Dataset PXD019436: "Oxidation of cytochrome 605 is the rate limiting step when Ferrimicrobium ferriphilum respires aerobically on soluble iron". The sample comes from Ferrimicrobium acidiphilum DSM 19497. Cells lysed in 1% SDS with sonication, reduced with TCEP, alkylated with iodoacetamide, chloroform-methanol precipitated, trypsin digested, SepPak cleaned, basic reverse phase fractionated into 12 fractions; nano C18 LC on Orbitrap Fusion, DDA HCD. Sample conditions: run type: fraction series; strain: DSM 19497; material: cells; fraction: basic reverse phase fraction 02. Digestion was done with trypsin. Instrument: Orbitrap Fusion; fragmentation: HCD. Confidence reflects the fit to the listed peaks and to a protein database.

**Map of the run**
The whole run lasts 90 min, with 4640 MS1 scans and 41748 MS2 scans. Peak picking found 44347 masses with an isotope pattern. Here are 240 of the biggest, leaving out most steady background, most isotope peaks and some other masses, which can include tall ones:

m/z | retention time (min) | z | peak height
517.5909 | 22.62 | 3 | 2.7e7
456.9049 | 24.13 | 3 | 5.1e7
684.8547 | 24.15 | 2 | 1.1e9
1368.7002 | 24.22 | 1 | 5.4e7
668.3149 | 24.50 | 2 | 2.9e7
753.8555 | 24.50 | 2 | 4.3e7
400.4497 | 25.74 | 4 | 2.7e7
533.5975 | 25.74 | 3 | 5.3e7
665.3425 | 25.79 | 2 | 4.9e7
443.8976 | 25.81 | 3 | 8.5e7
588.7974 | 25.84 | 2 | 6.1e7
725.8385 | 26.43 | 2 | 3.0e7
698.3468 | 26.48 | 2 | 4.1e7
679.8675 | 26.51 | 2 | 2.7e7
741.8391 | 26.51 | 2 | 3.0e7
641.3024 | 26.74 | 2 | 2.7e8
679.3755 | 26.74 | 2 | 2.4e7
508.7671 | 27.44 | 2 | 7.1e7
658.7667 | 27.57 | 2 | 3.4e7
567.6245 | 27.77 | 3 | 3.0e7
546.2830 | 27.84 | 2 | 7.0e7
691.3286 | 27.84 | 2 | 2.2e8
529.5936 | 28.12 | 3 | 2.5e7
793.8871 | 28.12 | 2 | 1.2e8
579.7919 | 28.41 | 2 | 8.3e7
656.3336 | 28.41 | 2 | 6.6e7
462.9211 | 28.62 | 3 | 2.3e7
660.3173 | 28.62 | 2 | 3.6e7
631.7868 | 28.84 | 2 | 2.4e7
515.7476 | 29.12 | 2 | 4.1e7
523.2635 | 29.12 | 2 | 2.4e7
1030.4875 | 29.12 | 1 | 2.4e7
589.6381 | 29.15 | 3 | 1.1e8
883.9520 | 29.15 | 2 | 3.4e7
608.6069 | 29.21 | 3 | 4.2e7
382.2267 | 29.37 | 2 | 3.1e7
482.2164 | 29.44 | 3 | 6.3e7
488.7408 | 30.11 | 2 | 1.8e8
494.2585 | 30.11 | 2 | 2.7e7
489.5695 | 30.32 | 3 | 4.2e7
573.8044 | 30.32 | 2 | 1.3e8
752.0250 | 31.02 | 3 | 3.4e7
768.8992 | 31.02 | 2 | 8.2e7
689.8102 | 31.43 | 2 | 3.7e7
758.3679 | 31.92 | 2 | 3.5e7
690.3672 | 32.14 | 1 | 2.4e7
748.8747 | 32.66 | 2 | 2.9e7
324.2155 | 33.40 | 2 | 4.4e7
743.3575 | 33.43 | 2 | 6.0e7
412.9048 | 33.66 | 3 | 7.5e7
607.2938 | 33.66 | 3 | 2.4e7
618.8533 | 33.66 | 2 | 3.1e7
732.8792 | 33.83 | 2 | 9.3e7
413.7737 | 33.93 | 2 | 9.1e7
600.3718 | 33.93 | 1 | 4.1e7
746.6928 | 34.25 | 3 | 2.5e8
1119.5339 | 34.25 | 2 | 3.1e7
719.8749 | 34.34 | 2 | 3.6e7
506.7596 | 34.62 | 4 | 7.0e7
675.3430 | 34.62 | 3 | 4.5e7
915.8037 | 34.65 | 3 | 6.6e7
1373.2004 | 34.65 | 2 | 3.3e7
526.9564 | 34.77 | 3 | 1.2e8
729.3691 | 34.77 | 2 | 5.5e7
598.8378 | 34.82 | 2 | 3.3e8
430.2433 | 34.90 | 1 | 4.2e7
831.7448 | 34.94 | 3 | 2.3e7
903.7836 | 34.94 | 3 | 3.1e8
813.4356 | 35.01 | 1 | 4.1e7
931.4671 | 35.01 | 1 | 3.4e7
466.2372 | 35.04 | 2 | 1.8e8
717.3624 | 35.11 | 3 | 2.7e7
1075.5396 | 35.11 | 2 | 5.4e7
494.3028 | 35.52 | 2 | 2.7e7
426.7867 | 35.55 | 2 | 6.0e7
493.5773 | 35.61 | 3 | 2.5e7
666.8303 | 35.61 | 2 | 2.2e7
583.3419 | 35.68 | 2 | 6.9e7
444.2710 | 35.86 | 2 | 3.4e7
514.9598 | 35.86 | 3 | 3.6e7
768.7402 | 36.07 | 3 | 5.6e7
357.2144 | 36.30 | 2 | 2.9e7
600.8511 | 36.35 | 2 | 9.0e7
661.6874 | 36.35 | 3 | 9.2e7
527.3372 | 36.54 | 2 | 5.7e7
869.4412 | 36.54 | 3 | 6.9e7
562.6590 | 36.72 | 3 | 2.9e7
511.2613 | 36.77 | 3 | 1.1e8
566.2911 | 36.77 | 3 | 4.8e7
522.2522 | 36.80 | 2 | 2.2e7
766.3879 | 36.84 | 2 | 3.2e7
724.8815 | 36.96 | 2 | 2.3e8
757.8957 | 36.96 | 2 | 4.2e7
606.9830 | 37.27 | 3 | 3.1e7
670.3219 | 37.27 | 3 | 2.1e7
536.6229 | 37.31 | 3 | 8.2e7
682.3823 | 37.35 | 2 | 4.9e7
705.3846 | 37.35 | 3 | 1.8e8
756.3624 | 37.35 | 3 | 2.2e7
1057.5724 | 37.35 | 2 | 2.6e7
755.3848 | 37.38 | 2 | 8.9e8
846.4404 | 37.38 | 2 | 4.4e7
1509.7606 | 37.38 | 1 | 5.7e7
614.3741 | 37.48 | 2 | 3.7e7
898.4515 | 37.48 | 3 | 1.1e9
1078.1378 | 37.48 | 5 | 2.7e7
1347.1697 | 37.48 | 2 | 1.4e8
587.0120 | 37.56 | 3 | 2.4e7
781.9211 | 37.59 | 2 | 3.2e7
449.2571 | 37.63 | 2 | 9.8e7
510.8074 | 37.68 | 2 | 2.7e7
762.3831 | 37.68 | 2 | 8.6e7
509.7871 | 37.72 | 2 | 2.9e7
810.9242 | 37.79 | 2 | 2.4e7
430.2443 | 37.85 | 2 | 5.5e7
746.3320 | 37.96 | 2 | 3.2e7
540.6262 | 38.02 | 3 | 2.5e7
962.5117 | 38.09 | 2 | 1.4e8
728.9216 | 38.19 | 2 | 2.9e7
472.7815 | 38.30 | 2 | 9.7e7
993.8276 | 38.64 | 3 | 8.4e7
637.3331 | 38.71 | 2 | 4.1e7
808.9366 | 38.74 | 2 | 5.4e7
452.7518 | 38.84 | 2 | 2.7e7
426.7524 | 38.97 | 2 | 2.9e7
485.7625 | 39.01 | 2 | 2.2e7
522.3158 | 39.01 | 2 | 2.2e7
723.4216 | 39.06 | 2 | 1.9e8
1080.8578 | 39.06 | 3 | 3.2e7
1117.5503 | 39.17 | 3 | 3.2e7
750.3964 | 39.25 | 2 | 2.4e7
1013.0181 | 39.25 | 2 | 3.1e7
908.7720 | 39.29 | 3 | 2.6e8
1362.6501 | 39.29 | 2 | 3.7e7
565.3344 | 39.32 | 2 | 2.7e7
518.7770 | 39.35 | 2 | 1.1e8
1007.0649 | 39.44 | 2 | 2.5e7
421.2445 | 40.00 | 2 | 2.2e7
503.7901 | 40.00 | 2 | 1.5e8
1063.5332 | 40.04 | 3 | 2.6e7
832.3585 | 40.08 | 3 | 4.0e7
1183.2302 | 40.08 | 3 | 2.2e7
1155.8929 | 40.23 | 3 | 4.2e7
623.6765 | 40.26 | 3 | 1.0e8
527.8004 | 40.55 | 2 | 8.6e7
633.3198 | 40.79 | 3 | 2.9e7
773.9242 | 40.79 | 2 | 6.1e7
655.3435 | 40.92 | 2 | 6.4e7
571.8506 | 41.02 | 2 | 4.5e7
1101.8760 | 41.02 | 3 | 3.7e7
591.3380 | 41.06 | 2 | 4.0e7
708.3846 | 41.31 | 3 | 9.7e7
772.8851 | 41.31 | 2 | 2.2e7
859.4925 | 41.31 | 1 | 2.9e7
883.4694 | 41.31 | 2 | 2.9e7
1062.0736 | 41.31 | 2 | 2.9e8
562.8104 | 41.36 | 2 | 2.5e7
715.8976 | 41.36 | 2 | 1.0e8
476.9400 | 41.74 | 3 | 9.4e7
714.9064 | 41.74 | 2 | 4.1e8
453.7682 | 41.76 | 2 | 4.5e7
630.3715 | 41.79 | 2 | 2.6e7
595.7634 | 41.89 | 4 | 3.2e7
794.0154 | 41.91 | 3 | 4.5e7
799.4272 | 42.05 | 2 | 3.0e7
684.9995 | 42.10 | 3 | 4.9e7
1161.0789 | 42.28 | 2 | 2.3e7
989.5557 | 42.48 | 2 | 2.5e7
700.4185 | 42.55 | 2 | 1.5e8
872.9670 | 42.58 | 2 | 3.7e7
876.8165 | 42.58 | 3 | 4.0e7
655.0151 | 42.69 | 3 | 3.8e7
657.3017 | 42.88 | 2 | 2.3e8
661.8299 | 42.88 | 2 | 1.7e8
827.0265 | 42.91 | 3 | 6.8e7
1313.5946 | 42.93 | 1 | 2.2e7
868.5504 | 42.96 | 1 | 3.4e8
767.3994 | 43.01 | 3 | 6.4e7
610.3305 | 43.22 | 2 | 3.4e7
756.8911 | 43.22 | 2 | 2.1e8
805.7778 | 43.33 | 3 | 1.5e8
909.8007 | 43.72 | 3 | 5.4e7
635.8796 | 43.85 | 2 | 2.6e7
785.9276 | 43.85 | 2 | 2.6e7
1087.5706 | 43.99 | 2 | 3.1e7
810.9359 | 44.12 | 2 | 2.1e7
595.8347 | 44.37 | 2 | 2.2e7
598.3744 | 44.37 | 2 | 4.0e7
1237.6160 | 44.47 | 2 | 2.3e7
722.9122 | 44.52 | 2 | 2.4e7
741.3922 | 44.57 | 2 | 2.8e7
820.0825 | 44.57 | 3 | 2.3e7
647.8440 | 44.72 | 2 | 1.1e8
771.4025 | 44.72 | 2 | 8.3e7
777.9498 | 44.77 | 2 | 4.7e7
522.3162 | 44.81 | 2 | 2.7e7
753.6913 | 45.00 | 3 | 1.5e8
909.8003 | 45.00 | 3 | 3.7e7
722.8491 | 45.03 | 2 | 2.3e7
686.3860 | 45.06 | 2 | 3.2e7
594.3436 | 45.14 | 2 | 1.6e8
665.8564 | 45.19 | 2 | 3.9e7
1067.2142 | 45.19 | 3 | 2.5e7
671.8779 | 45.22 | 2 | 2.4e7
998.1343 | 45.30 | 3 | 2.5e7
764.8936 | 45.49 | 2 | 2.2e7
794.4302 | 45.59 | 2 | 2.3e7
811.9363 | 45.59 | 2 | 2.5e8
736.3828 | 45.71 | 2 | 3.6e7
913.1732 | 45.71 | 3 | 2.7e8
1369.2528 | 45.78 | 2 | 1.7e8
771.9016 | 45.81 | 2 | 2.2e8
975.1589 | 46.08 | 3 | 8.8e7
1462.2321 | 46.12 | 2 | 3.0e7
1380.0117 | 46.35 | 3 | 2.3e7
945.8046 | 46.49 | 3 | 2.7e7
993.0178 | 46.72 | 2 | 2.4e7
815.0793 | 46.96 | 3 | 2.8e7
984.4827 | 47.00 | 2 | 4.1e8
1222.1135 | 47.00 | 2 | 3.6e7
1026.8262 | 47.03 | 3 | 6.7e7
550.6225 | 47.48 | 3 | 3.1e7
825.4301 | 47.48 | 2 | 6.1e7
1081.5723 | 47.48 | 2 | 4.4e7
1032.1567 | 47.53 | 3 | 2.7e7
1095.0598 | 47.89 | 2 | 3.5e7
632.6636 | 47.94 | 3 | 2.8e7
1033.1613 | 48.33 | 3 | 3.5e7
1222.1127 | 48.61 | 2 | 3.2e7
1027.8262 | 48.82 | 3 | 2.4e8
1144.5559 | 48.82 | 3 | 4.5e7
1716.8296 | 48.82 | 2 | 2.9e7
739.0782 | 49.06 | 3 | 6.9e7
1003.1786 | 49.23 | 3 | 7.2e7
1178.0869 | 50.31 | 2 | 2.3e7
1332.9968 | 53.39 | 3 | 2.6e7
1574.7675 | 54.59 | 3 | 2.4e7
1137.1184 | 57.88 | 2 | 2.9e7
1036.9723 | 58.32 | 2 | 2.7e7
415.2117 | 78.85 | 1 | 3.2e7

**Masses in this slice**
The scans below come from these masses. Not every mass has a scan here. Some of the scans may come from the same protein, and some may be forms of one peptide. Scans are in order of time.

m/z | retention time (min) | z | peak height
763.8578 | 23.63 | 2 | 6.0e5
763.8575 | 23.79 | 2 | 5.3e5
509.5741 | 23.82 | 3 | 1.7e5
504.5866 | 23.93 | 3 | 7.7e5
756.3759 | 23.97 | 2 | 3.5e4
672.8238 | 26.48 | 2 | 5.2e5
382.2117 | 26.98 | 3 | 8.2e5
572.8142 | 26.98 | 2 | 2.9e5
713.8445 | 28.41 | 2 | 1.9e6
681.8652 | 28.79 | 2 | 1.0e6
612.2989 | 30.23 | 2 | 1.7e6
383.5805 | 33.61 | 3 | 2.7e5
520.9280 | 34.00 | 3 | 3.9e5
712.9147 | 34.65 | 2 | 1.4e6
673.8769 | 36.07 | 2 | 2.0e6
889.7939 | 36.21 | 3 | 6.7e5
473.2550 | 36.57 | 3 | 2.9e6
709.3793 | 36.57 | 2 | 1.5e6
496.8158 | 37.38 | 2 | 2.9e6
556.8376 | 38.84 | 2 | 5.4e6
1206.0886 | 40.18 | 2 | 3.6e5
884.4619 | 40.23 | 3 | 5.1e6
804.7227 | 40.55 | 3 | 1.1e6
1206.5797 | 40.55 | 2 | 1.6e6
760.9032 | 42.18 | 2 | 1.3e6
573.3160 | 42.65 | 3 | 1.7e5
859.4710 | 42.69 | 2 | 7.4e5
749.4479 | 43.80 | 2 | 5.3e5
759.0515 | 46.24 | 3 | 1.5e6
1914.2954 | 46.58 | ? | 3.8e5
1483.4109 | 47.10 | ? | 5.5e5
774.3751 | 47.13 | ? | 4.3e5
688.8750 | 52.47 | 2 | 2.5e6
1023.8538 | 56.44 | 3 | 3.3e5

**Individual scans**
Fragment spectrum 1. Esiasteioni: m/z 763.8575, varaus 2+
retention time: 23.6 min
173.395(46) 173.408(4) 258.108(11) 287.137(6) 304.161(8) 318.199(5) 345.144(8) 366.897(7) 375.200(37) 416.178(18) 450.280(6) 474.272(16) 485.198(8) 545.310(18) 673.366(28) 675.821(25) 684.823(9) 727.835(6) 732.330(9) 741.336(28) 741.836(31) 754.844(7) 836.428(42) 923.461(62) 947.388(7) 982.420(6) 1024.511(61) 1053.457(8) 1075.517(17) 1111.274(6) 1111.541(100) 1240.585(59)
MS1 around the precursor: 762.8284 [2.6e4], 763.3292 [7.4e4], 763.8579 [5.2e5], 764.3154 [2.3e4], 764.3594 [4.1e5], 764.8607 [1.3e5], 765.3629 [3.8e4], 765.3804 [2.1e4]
Fragment ions: {"QE internal": 258.108, "b3+": 287.137, "y2+": 304.161, "SQE internal": 345.144, "y3+": 375.200, "b4+": 416.178, "y4+": 474.272, "b5-H2O+": 485.198, "y5+": 545.310, "y6+": 673.366, "y12-H2O++": 675.821, "y12++": 684.823, "parent-H2O++": 754.844, "y7+": 836.428, "y8+": 923.461, "b9+": 982.420, "y9+": 1024.511, "b10+": 1053.457, "y10+": 1111.541, "y11+": 1240.585}
Putative peptide: ASQESTSYQAVAQ[+0.9840]R
Match probability: 98%

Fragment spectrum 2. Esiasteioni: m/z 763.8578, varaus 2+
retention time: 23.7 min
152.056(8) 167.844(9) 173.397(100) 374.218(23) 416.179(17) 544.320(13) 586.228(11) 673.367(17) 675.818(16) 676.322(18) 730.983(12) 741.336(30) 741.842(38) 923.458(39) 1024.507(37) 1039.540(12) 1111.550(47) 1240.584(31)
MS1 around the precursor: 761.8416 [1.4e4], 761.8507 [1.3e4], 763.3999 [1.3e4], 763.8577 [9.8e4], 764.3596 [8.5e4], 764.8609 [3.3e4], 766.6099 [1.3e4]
The same precursor as scan 1 and at about the same time. A modification may sit on another residue here, which would move the fragments between the two sites. Shared peaks include that scan's b4+, y6+, y8+, y9+, y10+ and y11+.
Fragment ions: {"y3+": 374.218, "b4+": 416.179, "y5+": 544.320, "y6+": 673.367, "y12-H2O++": 675.818, "y12-NH3++": 676.322, "y8+": 923.458, "y9+": 1024.507, "y10+": 1111.550, "y11+": 1240.584}
Putative peptide: ASQESTSYQ[+0.9840]AVAQR
Match probability: 99%

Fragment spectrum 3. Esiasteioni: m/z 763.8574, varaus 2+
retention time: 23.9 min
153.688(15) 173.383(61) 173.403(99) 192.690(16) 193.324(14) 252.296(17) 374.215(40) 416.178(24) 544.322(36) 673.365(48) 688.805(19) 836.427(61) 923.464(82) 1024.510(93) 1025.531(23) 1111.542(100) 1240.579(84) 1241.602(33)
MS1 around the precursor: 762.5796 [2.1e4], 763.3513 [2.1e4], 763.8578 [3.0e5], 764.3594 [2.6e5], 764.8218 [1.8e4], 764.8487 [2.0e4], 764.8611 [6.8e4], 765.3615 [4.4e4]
Same precursor as scan 1 and at about the same time. A modification may sit on another residue here, which would move the fragments between the two sites. Shared peaks include that scan's b4+, y6+, y7+, y8+, y9+, y10+ and y11+.
Fragment ions: {"y3+": 374.215, "b4+": 416.178, "y5+": 544.322, "y6+": 673.365, "y7+": 836.427, "y8+": 923.464, "y9+": 1024.510, "y10+": 1111.542, "y11+": 1240.579}
Putative peptide: ASQESTSYQ[+0.9840]AVAQR
Match probability: 99%

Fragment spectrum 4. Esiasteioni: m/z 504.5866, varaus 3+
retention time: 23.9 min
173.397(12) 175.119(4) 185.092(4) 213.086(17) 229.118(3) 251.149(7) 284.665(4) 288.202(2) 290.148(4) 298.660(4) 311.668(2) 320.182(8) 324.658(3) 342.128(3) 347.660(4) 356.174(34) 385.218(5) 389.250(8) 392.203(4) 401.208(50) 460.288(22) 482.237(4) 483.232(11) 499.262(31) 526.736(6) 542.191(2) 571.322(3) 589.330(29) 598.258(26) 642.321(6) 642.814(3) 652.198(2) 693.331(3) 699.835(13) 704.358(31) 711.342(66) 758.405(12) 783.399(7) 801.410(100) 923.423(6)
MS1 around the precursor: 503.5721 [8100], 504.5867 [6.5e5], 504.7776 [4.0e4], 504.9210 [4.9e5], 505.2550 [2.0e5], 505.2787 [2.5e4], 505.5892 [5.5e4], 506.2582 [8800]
Fragment ions: {"y1+": 175.119, "PD-CO internal": 185.092, "PD internal": 213.086, "b2+": 229.118, "y2+": 288.202, "b5-NH3++": 290.148, "b5++": 298.660, "PDE internal": 342.128, "b6-NH3++": 347.660, "b6++": 356.174, "b3+": 385.218, "y3+": 389.250, "y7-H2O++": 392.203, "y7++": 401.208, "y4+": 460.288, "b4-NH3+": 482.237, "DRNP internal": 483.232, "b4+": 499.262, "b9++": 526.736, "y5-H2O+": 571.322, "y5+": 589.330, "y11++": 642.321, "b6-H2O+": 693.331, "y12++": 699.835, "y6+": 704.358, "b6+": 711.342, "y7-H2O+": 783.399, "y7+": 801.410, "b8+": 923.423}
Putative peptide: LDRNPDPDEATIR
Match probability: 99%

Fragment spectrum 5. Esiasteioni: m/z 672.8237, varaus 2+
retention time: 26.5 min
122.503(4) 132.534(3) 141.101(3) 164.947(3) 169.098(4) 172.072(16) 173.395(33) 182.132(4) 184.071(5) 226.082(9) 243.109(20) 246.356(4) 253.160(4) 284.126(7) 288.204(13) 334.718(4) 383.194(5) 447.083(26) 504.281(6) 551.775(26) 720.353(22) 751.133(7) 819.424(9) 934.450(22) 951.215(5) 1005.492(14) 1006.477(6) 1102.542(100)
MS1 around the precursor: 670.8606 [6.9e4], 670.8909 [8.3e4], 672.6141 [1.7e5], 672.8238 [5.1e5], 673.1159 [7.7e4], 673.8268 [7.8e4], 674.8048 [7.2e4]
Fragment ions: {"AP-CO internal": 141.101, "AP internal": 169.098, "b2+": 172.072, "b3-NH3+": 226.082, "b3+": 243.109, "PAD internal": 284.126, "y2+": 288.204, "PADV internal": 383.194, "y4+": 504.281, "y10++": 551.775, "y6+": 720.353, "y7+": 819.424, "y8+": 934.450, "y9+": 1005.492, "y10+": 1102.542}
Putative peptide: NGAPADVTDTDLR
Match probability: 99%

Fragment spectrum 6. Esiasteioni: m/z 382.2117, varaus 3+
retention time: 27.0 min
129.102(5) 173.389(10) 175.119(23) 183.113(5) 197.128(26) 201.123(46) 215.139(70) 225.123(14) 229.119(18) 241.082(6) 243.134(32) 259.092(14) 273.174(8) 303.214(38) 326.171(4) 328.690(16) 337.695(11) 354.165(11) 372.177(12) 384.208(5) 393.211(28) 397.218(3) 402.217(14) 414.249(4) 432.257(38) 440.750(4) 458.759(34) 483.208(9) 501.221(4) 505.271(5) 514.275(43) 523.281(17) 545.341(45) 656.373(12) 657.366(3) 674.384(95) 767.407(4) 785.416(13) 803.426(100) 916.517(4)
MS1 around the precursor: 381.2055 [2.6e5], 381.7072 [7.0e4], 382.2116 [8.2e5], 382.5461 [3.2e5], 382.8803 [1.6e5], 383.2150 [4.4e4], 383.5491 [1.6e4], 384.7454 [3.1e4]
Fragment ions: {"y1-H2O+": 129.102, "a2+": 201.123, "b2+": 229.119, "y7-H2O++": 393.211, "y7++": 402.217, "y8++": 458.759, "y9-H2O++": 514.275, "y9++": 523.281, "y7-H2O+": 785.416, "y7+": 803.426, "y8+": 916.517}
Putative peptide: VEIQVSDNLK
Match probability: 90%

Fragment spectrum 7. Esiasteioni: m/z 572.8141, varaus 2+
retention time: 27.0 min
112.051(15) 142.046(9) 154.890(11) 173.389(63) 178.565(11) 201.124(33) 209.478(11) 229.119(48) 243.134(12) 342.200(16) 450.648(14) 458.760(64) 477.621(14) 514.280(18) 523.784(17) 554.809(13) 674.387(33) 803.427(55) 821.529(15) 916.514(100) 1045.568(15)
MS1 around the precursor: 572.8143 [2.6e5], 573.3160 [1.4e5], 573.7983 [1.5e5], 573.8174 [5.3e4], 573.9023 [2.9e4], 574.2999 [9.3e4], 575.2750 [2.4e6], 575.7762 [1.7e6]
The same neutral mass as scan 6, in a different charge state and at about the same time. The peaks in common include scan 6's b2+, y7+, y8+ and y8++.
Fragment ions: {"a2+": 201.124, "b2+": 229.119, "EI internal": 243.134, "b3+": 342.200, "y8++": 458.760, "y9-H2O++": 514.280, "y7+": 803.427, "y8+": 916.514}
Putative peptide: VEIQVSDNLK
Match probability: 90%

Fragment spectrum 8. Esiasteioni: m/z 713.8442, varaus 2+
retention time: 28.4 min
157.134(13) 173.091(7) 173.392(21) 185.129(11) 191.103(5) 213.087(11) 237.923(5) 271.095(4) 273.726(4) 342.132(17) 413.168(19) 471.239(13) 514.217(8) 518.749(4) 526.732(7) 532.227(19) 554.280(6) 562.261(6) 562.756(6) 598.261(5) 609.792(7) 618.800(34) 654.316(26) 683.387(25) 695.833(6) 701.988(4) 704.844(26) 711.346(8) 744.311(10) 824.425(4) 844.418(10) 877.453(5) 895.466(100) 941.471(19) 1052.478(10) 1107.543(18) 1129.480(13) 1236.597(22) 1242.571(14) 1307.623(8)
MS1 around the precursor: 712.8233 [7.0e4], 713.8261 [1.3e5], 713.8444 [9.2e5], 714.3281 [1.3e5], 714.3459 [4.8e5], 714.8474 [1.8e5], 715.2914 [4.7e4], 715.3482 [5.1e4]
Fragment ions: {"a2+": 157.134, "y2-H2O+": 173.091, "b2+": 185.129, "y2+": 191.103, "PD internal": 213.087, "PDE internal": 342.132, "PDEA internal": 413.168, "y5-H2O+": 514.217, "y5+": 532.227, "b10++": 554.280, "b11-H2O++": 609.792, "b11++": 618.800, "b12++": 654.316, "b6+": 683.387, "parent-H2O++": 704.844, "y7+": 744.311, "b8-H2O+": 877.453, "b8+": 895.466, "b10+": 1107.543, "y10+": 1129.480, "b11+": 1236.597, "y11+": 1242.571, "b12+": 1307.623}
Putative peptide: ALLDRNPDPDEAT
Match probability: 99%

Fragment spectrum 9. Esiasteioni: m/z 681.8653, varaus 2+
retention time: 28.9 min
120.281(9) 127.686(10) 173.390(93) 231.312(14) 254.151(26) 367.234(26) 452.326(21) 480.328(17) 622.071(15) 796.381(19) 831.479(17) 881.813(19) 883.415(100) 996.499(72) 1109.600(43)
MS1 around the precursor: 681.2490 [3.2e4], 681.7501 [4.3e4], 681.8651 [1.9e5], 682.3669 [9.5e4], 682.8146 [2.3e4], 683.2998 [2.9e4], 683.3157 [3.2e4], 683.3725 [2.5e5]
Fragment ions: {"b3+": 254.151, "b4+": 367.234, "y8+": 796.381, "y9+": 883.415, "y10+": 996.499}
Putative peptide: GPVLLSTSSTTGSR
Match probability: 90%

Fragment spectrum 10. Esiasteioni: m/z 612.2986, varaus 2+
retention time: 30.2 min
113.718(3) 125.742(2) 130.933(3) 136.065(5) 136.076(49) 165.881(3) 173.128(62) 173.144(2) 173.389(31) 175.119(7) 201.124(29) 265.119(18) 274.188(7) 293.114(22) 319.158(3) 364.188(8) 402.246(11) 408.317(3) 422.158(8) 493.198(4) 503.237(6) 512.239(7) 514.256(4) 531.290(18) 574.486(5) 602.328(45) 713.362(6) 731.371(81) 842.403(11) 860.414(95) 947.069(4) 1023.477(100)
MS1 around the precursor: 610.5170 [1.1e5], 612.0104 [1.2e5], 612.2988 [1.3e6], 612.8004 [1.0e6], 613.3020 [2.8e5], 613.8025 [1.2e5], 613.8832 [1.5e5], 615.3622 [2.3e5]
Fragment ions: {"Y immonium": 136.076, "a2+": 173.128, "y1+": 175.119, "b2+": 201.124, "YE-CO internal": 265.119, "y2+": 274.188, "YE internal": 293.114, "b3+": 364.188, "y3+": 402.246, "YEE internal": 422.158, "YEEA internal": 493.198, "y8-H2O++": 503.237, "y8++": 512.239, "y4+": 531.290, "y5+": 602.328, "y6-H2O+": 713.362, "y6+": 731.371, "y7-H2O+": 842.403, "y7+": 860.414, "y8+": 1023.477}
Putative peptide: SLYEEAEQVR
Match probability: 99%

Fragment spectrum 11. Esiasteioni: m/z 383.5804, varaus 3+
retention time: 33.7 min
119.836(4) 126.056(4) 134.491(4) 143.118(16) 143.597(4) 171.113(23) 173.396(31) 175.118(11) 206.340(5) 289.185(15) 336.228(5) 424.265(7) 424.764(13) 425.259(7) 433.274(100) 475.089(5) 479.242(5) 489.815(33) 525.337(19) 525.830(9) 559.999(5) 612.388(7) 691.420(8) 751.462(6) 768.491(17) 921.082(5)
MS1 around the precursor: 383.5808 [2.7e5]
Fragment ions: {"a2+": 143.118, "b2+": 171.113, "y1+": 175.118, "y8+++": 289.185, "y8-NH3++": 424.764, "y8++": 433.274, "y9++": 489.815, "y10++": 525.337, "y7-NH3+": 751.462, "y7+": 768.491}
Putative peptide: VALPPGLGLRR
Match probability: 99%

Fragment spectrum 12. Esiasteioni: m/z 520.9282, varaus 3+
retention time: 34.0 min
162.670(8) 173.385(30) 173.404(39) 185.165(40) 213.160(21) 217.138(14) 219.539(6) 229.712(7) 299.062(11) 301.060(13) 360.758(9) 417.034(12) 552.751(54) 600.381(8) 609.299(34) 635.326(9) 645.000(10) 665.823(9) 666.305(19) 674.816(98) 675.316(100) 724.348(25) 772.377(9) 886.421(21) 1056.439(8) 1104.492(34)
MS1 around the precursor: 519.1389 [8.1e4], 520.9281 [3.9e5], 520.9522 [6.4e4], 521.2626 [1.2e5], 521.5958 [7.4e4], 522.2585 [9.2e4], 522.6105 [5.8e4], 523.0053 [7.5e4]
Fragment ions: {"a2+": 185.165, "b2+": 213.160, "y9++": 552.751, "y10++": 609.299, "y5+": 635.326, "y11-NH3++": 666.305, "y11++": 674.816, "y11++ 13C": 675.316, "y12++": 724.348, "y6+": 772.377, "y7+": 886.421, "y9+": 1104.492}
Putative peptide: IVMISMNHETMVR
Match probability: 99%

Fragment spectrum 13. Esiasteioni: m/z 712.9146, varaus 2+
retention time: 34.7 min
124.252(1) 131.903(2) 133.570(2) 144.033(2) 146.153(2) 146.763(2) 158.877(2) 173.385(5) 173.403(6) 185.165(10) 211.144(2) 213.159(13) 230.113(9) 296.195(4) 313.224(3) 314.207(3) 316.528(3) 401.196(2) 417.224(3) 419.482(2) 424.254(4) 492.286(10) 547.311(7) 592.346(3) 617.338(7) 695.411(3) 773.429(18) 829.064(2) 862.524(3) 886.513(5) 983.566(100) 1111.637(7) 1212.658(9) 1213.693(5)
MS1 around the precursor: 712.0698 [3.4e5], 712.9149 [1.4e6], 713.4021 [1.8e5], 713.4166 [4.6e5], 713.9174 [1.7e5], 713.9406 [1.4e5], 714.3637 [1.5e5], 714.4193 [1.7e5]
Fragment ions: {"a2+": 185.165, "PI internal": 211.144, "b2+": 213.159, "TQ internal": 230.113, "b3-H2O+": 296.195, "b3+": 314.207, "y4+": 417.224, "b4-H2O+": 424.254, "y10++": 492.286, "y11-H2O++": 547.311, "y6+": 617.338, "y8+": 773.429, "y9+": 886.513, "y10+": 983.566, "y11+": 1111.637, "y12+": 1212.658}
Putative peptide: VLTQPIGVLSGGQR
Match probability: 99%

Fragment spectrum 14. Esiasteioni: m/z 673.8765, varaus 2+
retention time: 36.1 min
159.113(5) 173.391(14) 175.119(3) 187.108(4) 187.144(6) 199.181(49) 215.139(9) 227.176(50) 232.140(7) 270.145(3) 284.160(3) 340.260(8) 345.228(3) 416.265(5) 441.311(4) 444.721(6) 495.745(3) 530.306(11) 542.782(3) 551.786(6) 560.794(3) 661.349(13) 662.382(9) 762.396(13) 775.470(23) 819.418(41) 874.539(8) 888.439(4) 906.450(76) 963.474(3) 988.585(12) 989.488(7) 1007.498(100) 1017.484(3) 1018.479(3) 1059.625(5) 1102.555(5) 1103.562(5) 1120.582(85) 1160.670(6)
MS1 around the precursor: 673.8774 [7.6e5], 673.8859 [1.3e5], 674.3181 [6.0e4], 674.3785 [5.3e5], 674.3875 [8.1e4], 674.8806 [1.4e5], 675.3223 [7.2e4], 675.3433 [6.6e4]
Fragment ions: {"y1+": 175.119, "LT-CO internal": 187.144, "a2+": 199.181, "LT internal": 215.139, "b2+": 227.176, "y2+": 232.140, "b3+": 340.260, "y3+": 345.228, "y4+": 416.265, "b4+": 441.311, "y9-H2O++": 444.721, "y10-NH3++": 495.745, "y5+": 530.306, "y11-H2O++": 551.786, "y11++": 560.794, "y6+": 661.349, "y7+": 762.396, "y8+": 819.418, "y9-H2O+": 888.439, "y9+": 906.450, "y10-H2O+": 989.488, "y10+": 1007.498, "y11-NH3+": 1103.562, "y11+": 1120.582}
Putative peptide: LILTSGTMNAIGR
Match probability: 99%
Likely co-fragmented peptide: SVTANVLTSVTVR, charge 2, m/z 673.89; its peaks: b2+ 187.108, y6+ 662.382, y7+ 775.470, y8+ 874.539, y9+ 988.585, y10+ 1059.625, y11+ 1160.670

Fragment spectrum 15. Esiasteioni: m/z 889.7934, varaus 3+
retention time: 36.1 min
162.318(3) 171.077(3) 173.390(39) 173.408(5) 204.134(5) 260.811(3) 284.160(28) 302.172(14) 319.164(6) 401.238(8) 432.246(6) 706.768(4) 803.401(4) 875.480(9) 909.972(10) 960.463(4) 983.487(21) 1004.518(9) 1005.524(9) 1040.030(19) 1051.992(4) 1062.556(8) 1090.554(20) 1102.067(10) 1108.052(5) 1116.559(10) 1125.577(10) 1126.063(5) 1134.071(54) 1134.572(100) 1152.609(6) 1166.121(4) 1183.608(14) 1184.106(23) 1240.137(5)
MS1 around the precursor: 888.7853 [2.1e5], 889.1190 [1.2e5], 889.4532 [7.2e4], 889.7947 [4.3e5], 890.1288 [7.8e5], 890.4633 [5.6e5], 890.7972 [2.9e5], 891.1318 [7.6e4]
Fragment ions: {"b2-H2O+": 171.077, "y2+": 204.134, "b3-H2O+": 284.160, "b3+": 302.172, "y3+": 319.164, "b4+": 401.238, "y4+": 432.246, "y15++": 803.401, "y9+": 875.480, "y17++": 909.972, "b18-NH3++": 960.463, "y18++": 983.487, "y10+": 1004.518, "y10+ 13C": 1005.524, "y19++": 1040.030, "b10+": 1062.556, "y20++": 1090.554, "y21-CH4SO++": 1102.067, "y21-NH3++": 1125.577, "y21++": 1134.071, "y21++ 13C": 1134.572, "b22-H2O++": 1166.121, "y22++": 1183.608, "y22++ 13C": 1184.106, "y23++": 1240.137}
Putative peptide: STLVSTIM[+15.9949]GRPNYQVESGSIVIDGK
Match probability: 99%

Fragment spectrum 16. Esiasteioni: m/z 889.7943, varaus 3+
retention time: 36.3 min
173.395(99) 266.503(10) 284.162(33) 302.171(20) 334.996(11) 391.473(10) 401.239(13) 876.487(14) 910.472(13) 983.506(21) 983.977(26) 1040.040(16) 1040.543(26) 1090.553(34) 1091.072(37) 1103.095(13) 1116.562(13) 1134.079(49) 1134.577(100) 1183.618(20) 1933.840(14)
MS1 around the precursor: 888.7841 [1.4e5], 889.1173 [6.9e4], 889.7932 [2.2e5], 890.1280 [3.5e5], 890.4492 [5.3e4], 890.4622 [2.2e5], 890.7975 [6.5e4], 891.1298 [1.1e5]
Same precursor as scan 15 and at about the same time. The peaks in common include scan 15's b3+, b4+, y18++, y19++, y20++, y21++ and y22++.
Fragment ions: {"b3-H2O+": 284.162, "b3+": 302.171, "b4+": 401.239, "y18++": 983.506, "y19++": 1040.040, "y19++ 13C": 1040.543, "y20++": 1090.553, "y21++": 1134.079, "y21++ 13C": 1134.577, "y22++": 1183.618}
Putative peptide: STLVSTIM[+15.9949]GRPNYQVESGSIVIDGK
Match probability: 60%

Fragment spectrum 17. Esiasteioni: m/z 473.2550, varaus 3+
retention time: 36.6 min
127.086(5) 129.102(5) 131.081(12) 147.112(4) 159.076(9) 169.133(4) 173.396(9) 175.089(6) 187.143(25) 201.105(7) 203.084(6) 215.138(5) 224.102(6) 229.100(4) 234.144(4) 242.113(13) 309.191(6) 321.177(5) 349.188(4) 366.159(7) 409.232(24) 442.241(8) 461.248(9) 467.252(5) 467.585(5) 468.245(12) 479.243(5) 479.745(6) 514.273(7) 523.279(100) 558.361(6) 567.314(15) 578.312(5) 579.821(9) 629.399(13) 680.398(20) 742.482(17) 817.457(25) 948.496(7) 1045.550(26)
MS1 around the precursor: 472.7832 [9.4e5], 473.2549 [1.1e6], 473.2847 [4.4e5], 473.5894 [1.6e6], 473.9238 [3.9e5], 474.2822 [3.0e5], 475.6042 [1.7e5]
Fragment ions: {"y1-H2O+": 129.102, "a2+": 131.081, "y1+": 147.112, "b2+": 159.076, "TI-CO internal": 187.143, "PM-CO internal": 201.105, "TI internal": 215.138, "PM internal": 229.100, "y2+": 234.144, "b3-H2O+": 242.113, "y3+": 321.177, "PMH internal": 366.159, "y7++": 409.232, "parent-H2O+++": 467.252, "parent-NH3+++": 467.585, "y4+": 468.245, "IPMH internal": 479.243, "y9-H2O++": 514.273, "y9++": 523.279, "y5+": 567.314, "PMHLV internal": 578.312, "y10++": 579.821, "y6+": 680.398, "y7+": 817.457, "y8+": 948.496, "y9+": 1045.550}
Putative peptide: GTTIPMHLVFSSK
Match probability: 99%

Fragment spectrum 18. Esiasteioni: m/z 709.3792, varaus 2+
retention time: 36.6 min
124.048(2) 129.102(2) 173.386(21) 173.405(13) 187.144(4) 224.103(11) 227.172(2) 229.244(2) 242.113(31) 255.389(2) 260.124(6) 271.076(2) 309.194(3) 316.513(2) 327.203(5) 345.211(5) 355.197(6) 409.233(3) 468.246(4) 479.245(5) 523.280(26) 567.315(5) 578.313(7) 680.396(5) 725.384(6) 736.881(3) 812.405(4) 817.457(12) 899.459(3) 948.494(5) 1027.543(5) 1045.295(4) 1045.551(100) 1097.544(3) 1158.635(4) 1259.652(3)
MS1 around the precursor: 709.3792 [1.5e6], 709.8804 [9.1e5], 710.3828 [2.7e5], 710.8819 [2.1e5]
The same neutral mass as scan 17, at another charge and at about the same time. The peaks in common include scan 17's y4+, y5+, y6+, y7+, y7++, y8+, y9+ and y9++.
Fragment ions: {"y1-H2O+": 129.102, "b3-H2O+": 242.113, "b3+": 260.124, "b4-H2O+": 355.197, "y7++": 409.233, "y4+": 468.246, "IPMH internal": 479.245, "y9++": 523.280, "y5+": 567.315, "PMHLV internal": 578.313, "y6+": 680.396, "PMHLVF internal": 725.384, "y7+": 817.457, "y8+": 948.494, "y9-H2O+": 1027.543, "y9+": 1045.551, "y10+": 1158.635}
Putative peptide: GTTIPMHLVFSSK
Match probability: 99%

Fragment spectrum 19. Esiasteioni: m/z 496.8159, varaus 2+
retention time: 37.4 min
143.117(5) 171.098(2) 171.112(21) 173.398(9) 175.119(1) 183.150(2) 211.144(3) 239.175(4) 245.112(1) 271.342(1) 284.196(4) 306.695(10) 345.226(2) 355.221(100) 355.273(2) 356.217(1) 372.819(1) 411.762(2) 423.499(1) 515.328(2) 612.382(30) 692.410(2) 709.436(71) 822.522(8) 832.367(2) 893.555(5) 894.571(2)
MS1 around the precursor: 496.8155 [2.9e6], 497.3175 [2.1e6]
Relative to scan 11, this peptide measures about 156.10 Da lighter. Recurring here: that scan's b2+ and y1+. Moved by the same mass, divided by the ion's charge: scan 11's y7+ to 612.382 (y6+ here), y8++ to 355.221 (y7++ here), y9++ to 411.762 (y8++ here).
Fragment ions: {"a2+": 143.117, "b2+": 171.112, "y1+": 175.119, "LP-CO internal": 183.150, "LP internal": 211.144, "b3+": 284.196, "y6++": 306.695, "y3+": 345.226, "y7++": 355.221, "y8++": 411.762, "y5+": 515.328, "y6+": 612.382, "y7-NH3+": 692.410, "y7+": 709.436, "y8+": 822.522, "y9+": 893.555}
Putative peptide: VALPPGLGLR
Match probability: 99%

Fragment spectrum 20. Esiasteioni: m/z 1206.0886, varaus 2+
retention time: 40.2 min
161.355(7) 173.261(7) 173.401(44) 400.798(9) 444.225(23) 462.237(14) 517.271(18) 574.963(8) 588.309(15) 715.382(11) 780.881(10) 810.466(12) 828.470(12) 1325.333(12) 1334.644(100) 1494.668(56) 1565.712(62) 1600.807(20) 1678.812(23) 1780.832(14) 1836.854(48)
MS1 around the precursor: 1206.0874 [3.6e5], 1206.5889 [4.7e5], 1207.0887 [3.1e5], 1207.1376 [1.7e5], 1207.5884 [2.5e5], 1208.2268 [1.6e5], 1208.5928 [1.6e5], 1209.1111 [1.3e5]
Fragment ions: {"b5-H2O+": 444.225, "b5+": 462.237, "y6+": 517.271, "y7+": 588.309, "b8-H2O+": 715.382, "b9-H2O+": 828.470, "y14+": 1334.644, "y15+": 1494.668, "y16+": 1565.712, "y17+": 1678.812, "y19+": 1836.854}
Putative peptide: SVFGAIGTIAC[+57.0215]PSSTTC[+57.0215]LAGGQGAK
Match probability: 90%

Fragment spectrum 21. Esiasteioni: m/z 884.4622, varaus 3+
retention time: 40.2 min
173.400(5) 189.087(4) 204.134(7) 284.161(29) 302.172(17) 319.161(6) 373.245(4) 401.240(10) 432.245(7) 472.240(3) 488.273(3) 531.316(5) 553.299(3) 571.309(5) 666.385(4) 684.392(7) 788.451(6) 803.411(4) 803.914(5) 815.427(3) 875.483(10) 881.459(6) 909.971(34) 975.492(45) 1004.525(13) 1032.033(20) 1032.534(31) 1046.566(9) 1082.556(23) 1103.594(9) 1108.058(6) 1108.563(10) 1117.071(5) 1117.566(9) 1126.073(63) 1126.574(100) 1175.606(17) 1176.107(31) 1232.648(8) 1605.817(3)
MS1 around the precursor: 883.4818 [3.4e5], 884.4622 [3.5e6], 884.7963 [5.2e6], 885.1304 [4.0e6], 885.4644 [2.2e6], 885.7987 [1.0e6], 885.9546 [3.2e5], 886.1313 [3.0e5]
Against scan 15, this peptide measures about 15.99 Da lighter. Shared peaks include scan 15's b4+, y2+, y3+, y4+, y9+, y10+, y15++ and y17++. Shifted by that mass, divided by the ion's charge: that scan's b10+ to 1046.566, y18++ to 975.492, y19++ to 1032.033, y20++ to 1082.556, y21++ to 1126.073.
Fragment ions: {"b2+": 189.087, "y2+": 204.134, "b3-H2O+": 284.161, "b3+": 302.172, "y3+": 319.161, "a4+": 373.245, "b4+": 401.240, "y4+": 432.245, "b5+": 488.273, "y5+": 531.316, "b6-H2O+": 571.309, "b7-H2O+": 684.392, "y8+": 788.451, "y15++": 803.411, "y15++ 13C": 803.914, "b8-H2O+": 815.427, "y9+": 875.483, "y16++": 881.459, "y17++": 909.971, "y18++": 975.492, "y10+": 1004.525, "y19++": 1032.033, "y19++ 13C": 1032.534, "b10+": 1046.566, "y20++": 1082.556, "y11+": 1103.594, "y21-H2O++": 1117.071, "y21-NH3++": 1117.566, "y21++": 1126.073, "y21++ 13C": 1126.574, "y22++": 1175.606, "y22++ 13C": 1176.107, "y15+": 1605.817}
Putative peptide: STLVSTIMGRPNYQVESGSIVIDGK
Match probability: 99%

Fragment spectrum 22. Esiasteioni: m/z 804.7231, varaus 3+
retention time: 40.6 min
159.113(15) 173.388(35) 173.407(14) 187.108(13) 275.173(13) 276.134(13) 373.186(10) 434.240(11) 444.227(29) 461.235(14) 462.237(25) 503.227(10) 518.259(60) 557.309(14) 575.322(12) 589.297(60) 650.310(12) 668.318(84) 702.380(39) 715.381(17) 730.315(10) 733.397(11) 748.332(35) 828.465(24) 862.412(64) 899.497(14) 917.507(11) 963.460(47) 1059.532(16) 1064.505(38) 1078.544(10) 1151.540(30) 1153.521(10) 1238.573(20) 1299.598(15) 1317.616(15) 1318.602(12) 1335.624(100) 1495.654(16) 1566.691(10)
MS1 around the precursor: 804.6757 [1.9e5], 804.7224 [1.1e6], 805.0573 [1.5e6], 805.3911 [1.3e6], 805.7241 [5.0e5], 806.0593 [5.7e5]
Against scan 20, this peptide measures about 0.98 Da heavier. The peaks in common include scan 20's b5+. Moved by the same mass: scan 20's y6+ to 518.259, y7+ to 589.297, y14+ to 1335.624, y15+ to 1495.654, y16+ to 1566.691.
Fragment ions: {"a2+": 159.113, "b2+": 187.108, "y3+": 275.173, "FGA internal": 276.134, "b4-H2O+": 373.186, "a5+": 434.240, "b5-H2O+": 444.227, "y5+": 461.235, "b5+": 462.237, "y6+": 518.259, "b6-H2O+": 557.309, "b6+": 575.322, "y7+": 589.297, "y14++": 668.318, "y8+": 702.380, "b8-H2O+": 715.381, "b8+": 733.397, "y15++": 748.332, "b9-H2O+": 828.465, "y9+": 862.412, "b10-H2O+": 899.497, "b10+": 917.507, "y10+": 963.460, "b11-H2O+": 1059.532, "y11+": 1064.505, "y12+": 1151.540, "y13+": 1238.573, "y14-H2O+": 1317.616, "y14-NH3+": 1318.602, "y14+": 1335.624, "y15+": 1495.654, "y16+": 1566.691}
Putative peptide: SVFGAIGTIAC[+57.0215]PSSTTC[+57.0215]LAGGQ[+0.9840]GAK
Match probability: 95%

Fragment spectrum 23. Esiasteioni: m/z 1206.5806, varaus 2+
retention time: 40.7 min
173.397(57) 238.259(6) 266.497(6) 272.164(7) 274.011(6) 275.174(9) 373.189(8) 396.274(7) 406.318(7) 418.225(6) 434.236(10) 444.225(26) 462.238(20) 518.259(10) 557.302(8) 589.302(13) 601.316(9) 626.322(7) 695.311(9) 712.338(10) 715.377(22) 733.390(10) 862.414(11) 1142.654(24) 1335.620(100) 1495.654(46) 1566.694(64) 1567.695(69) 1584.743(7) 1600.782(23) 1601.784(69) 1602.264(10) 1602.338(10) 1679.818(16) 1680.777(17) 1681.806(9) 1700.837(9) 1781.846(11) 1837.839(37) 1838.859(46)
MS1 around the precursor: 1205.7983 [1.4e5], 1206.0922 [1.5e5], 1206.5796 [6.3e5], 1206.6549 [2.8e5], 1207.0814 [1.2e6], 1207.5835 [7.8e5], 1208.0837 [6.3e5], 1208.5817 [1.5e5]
Same neutral mass as scan 22, at another charge and at about the same time. The peaks in common include that scan's b8+, y3+, y6+, y7+, y9+, y14+, y15+ and y16+.
Fragment ions: {"IGT internal": 272.164, "y3+": 275.174, "b4-H2O+": 373.189, "b5-H2O+": 444.225, "b5+": 462.238, "y6+": 518.259, "b6-H2O+": 557.302, "y7+": 589.302, "b8-H2O+": 715.377, "b8+": 733.390, "y9+": 862.414, "y14+": 1335.620, "y15+": 1495.654, "y16+": 1566.694, "y16+ 13C": 1567.695, "y19+": 1837.839}
Putative peptide: SVFGAIGTIAC[+57.0215]PSSTTC[+57.0215]LAGGQ[+0.9840]GAK
Match probability: 85%

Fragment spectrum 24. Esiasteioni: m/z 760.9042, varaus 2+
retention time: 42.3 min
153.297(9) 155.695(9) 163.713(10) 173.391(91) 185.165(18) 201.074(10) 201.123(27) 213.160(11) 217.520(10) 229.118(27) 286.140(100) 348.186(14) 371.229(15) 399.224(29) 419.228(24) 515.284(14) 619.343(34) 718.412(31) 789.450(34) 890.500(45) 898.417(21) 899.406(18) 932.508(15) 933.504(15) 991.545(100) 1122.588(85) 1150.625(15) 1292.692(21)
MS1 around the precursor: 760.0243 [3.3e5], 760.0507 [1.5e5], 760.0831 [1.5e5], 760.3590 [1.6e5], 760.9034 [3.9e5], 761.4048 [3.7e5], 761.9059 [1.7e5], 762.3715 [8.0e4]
Fragment ions: {"a2+": 201.123, "b2+": 229.118, "b3+": 286.140, "y3+": 348.186, "a4+": 371.229, "b4+": 399.224, "y4+": 419.228, "y5-NH3+": 515.284, "y6+": 619.343, "y7+": 718.412, "y8+": 789.450, "y9+": 890.500, "y10+": 991.545, "y11+": 1122.588, "y13+": 1292.692}
Putative peptide: DLGLMTTAVSIASNK
Match probability: 99%

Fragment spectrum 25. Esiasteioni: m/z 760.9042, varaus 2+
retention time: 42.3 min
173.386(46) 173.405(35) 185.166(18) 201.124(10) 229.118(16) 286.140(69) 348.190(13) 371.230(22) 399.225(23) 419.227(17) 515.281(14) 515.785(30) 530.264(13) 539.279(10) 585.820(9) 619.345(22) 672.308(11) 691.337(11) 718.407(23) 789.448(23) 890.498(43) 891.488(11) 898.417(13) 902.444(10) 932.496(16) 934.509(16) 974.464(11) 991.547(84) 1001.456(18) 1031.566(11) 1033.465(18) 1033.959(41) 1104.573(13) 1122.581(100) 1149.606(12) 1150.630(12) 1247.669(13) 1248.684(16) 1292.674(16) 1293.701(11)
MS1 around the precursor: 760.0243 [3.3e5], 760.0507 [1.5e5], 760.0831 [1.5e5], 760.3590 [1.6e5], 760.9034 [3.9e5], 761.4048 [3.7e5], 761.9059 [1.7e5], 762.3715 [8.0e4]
The same precursor as scan 24 and at about the same time. Shared peaks include scan 24's y4+, y6+, y7+, y8+, y9+, y10+, y11+ and y13+.
Fragment ions: {"a2+": 201.124, "b2+": 229.118, "b3+": 286.140, "y3+": 348.190, "a4+": 371.230, "b4+": 399.225, "y4+": 419.227, "y5-NH3+": 515.281, "b5+": 530.264, "y6+": 619.345, "y7+": 718.407, "y8+": 789.448, "y9+": 890.498, "y10+": 991.547, "y11-H2O+": 1104.573, "y11+": 1122.581, "y13+": 1292.674}
Putative peptide: DLGLMTTAVSIASNK
Match probability: 99%

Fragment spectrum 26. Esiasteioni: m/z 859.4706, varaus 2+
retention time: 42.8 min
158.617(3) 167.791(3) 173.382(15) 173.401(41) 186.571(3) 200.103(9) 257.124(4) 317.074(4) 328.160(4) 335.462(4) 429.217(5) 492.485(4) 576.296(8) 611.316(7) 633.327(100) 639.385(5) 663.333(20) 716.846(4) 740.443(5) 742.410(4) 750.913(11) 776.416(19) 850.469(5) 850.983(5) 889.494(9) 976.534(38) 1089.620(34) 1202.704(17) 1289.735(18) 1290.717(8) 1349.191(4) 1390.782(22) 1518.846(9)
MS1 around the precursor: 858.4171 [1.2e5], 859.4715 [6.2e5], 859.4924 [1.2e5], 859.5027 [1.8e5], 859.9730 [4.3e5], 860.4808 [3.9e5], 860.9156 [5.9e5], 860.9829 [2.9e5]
Fragment ions: {"b2+": 200.103, "QQ internal": 257.124, "b3+": 328.160, "b4+": 429.217, "y5+": 576.296, "b6-H2O+": 611.316, "y6+": 663.333, "b7+": 742.410, "y14-H2O++": 750.913, "y7+": 776.416, "parent-H2O++": 850.469, "y8+": 889.494, "y9+": 976.534, "y10+": 1089.620, "y11+": 1202.704, "y12+": 1289.735, "y13+": 1390.782, "y14+": 1518.846}
Putative peptide: AQQTSLLSLLSTQEAK
Match probability: 99%

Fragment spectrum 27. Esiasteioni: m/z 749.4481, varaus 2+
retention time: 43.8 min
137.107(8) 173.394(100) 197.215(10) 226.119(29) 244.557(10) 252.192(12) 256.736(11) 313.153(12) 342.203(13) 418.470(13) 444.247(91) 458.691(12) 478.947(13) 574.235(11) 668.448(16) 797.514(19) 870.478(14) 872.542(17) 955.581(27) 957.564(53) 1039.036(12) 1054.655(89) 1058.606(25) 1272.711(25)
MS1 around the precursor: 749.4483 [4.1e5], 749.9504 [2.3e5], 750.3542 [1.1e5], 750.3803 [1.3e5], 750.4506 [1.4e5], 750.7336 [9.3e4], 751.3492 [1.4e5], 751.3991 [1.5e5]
Fragment ions: {"PQS internal": 313.153, "y4+": 444.247, "b7+": 797.514, "b9+": 955.581, "b10+": 1054.655}
Putative peptide: KLETLLVSAVPQSL
Match probability: 60%

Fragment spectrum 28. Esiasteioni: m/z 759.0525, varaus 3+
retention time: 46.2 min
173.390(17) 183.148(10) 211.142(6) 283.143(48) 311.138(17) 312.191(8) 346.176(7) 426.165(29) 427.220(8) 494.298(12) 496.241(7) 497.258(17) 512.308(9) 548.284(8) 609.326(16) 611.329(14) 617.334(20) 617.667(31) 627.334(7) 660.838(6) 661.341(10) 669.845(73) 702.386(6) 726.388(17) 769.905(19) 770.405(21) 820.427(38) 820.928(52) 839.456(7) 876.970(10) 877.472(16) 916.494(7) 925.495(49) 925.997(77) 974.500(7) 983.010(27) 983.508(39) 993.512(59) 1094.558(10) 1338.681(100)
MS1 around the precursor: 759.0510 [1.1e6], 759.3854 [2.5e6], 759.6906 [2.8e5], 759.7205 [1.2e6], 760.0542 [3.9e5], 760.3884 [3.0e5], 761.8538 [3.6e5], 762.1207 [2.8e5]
Fragment ions: {"PL-CO internal": 183.148, "PL internal": 211.142, "a2+": 283.143, "b2+": 311.138, "PLT internal": 312.191, "PFT internal": 346.176, "b3+": 426.165, "DPLT internal": 427.220, "y9++": 497.258, "PLTSL internal": 512.308, "y17+++": 617.334, "y17+++ 13C": 617.667, "y12-H2O++": 660.838, "y12++": 669.845, "y6+": 702.386, "y13++": 726.388, "y14++": 769.905, "y14++ 13C": 770.405, "y15++": 820.427, "y15++ 13C": 820.928, "y16++": 876.970, "y16++ 13C": 877.472, "y17-H2O++": 916.494, "y17++": 925.495, "y17++ 13C": 925.997, "y18-NH3++": 974.500, "y18++": 983.010, "y18++ 13C": 983.508, "y9+": 993.512, "y10+": 1094.558, "y12+": 1338.681}
Putative peptide: YFDPLTSLPFTPGHEIVGER
Match probability: 99%

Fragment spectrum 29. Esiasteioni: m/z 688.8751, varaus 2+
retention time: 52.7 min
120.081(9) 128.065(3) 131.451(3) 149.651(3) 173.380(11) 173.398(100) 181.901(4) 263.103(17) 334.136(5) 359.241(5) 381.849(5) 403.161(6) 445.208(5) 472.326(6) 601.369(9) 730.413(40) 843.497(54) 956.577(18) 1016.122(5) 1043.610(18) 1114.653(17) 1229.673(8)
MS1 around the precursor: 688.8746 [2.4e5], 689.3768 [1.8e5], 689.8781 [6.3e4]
Fragment ions: nothing assigned
Putative peptide: not identified

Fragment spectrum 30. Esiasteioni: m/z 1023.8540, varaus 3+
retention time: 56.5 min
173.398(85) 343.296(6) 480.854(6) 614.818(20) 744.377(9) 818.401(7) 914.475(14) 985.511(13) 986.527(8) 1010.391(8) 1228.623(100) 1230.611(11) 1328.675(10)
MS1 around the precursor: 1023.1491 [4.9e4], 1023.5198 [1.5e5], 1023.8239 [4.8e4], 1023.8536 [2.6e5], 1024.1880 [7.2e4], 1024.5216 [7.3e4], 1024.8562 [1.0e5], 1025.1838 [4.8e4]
Fragment ions: {"y11++": 614.818, "b6+": 744.377, "y7+": 818.401, "b8+": 914.475, "b9+": 985.511, "y11+": 1228.623}
Putative peptide: AMLEWIGLAPSQEALMVPAEISQAVEER selected as M+1
Match probability: 60%

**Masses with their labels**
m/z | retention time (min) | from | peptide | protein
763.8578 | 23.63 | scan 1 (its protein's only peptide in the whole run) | ASQESTSYQAVAQ[+0.9840]R | cysS2 (rests on one peptide)
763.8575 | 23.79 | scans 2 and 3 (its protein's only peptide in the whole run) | ASQESTSYQ[+0.9840]AVAQR | cysS2 (rests on one peptide)
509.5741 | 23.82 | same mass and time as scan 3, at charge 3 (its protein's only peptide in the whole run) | ASQESTSYQ[+0.9840]AVAQR | cysS2 (rests on one peptide)
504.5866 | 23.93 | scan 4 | LDRNPDPDEATIR | cutS
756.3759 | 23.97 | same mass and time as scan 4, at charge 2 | LDRNPDPDEATIR | cutS
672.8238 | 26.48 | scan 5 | NGAPADVTDTDLR | yheS
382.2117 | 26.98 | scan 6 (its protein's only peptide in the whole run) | VEIQVSDNLK | devS (rests on one peptide)
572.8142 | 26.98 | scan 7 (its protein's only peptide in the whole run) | VEIQVSDNLK | devS (rests on one peptide)
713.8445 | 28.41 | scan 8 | ALLDRNPDPDEAT | cutS
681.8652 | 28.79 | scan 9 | GPVLLSTSSTTGSR | Ycf48-like protein (A0A0D8FWB3)
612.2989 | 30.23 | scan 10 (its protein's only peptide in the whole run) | SLYEEAEQVR | hemA (rests on one peptide)
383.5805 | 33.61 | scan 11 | VALPPGLGLRR | Ycf48-like protein (A0A0D8FWB3)
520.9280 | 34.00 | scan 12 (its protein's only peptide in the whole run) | IVMISMNHETMVR | gno (rests on one peptide)
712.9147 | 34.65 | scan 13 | VLTQPIGVLSGGQR | yheS
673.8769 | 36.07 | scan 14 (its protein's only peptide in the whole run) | LILTSGTMNAIGR | gppA (rests on one peptide)
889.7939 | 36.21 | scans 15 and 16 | STLVSTIM[+15.9949]GRPNYQVESGSIVIDGK | sufC2
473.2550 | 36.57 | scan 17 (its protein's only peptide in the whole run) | GTTIPMHLVFSSK | paaE (rests on one peptide)
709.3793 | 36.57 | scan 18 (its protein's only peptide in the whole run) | GTTIPMHLVFSSK | paaE (rests on one peptide)
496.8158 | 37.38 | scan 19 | VALPPGLGLR | Ycf48-like protein (A0A0D8FWB3)
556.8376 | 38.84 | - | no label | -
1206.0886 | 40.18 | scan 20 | SVFGAIGTIAC[+57.0215]PSSTTC[+57.0215]LAGGQGAK | Ycf48-like protein (A0A0D8FWB3)
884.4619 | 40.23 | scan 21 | STLVSTIMGRPNYQVESGSIVIDGK | sufC2
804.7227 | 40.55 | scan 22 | SVFGAIGTIAC[+57.0215]PSSTTC[+57.0215]LAGGQ[+0.9840]GAK | Ycf48-like protein (A0A0D8FWB3)
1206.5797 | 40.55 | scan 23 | SVFGAIGTIAC[+57.0215]PSSTTC[+57.0215]LAGGQ[+0.9840]GAK | Ycf48-like protein (A0A0D8FWB3)
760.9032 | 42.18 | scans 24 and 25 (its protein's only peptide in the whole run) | DLGLMTTAVSIASNK | hemY (rests on one peptide)
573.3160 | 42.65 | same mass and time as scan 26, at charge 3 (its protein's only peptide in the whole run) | AQQTSLLSLLSTQEAK | Peptidase family M23 (A0A0D8FXR9) (rests on one peptide)
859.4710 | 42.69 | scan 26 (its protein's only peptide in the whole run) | AQQTSLLSLLSTQEAK | Peptidase family M23 (A0A0D8FXR9) (rests on one peptide)
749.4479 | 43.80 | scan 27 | KLETLLVSAVPQSL (uncertain) | sufC2, if the peptide is right
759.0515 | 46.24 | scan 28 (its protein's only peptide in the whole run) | YFDPLTSLPFTPGHEIVGER | D-arabitol-phosphate dehydrogenase (A0A0D8FX06) (rests on one peptide)
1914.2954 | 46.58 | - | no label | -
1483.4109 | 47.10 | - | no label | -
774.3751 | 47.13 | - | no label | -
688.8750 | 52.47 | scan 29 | no label | -
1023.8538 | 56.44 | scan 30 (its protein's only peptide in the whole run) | AMLEWIGLAPSQEALMVPAEISQAVEER selected as M+1 (uncertain) | cysS2, if the peptide is right (rests on one peptide)

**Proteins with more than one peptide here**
- Scans 4 and 8: 2 peptides of Carbon monoxide dehydrogenase small chain (cutS, A0A0D8FW06). These scans cover residues 111-125 of its 160 residues.
- Scans 5 and 13: 2 peptides of Putative ABC transporter ATP-binding protein YheS (yheS, A0A0D8FYT7). These scans cover residues 151-164 and 413-425 of its 534 residues.
- Scans 9, 11, 19, 20, 22 and 23: 4 peptides of Ycf48-like protein (hcf1361, A0A0D8FWB3). These scans cover residues 160-170, 330-354 and 407-420 of its 456 residues.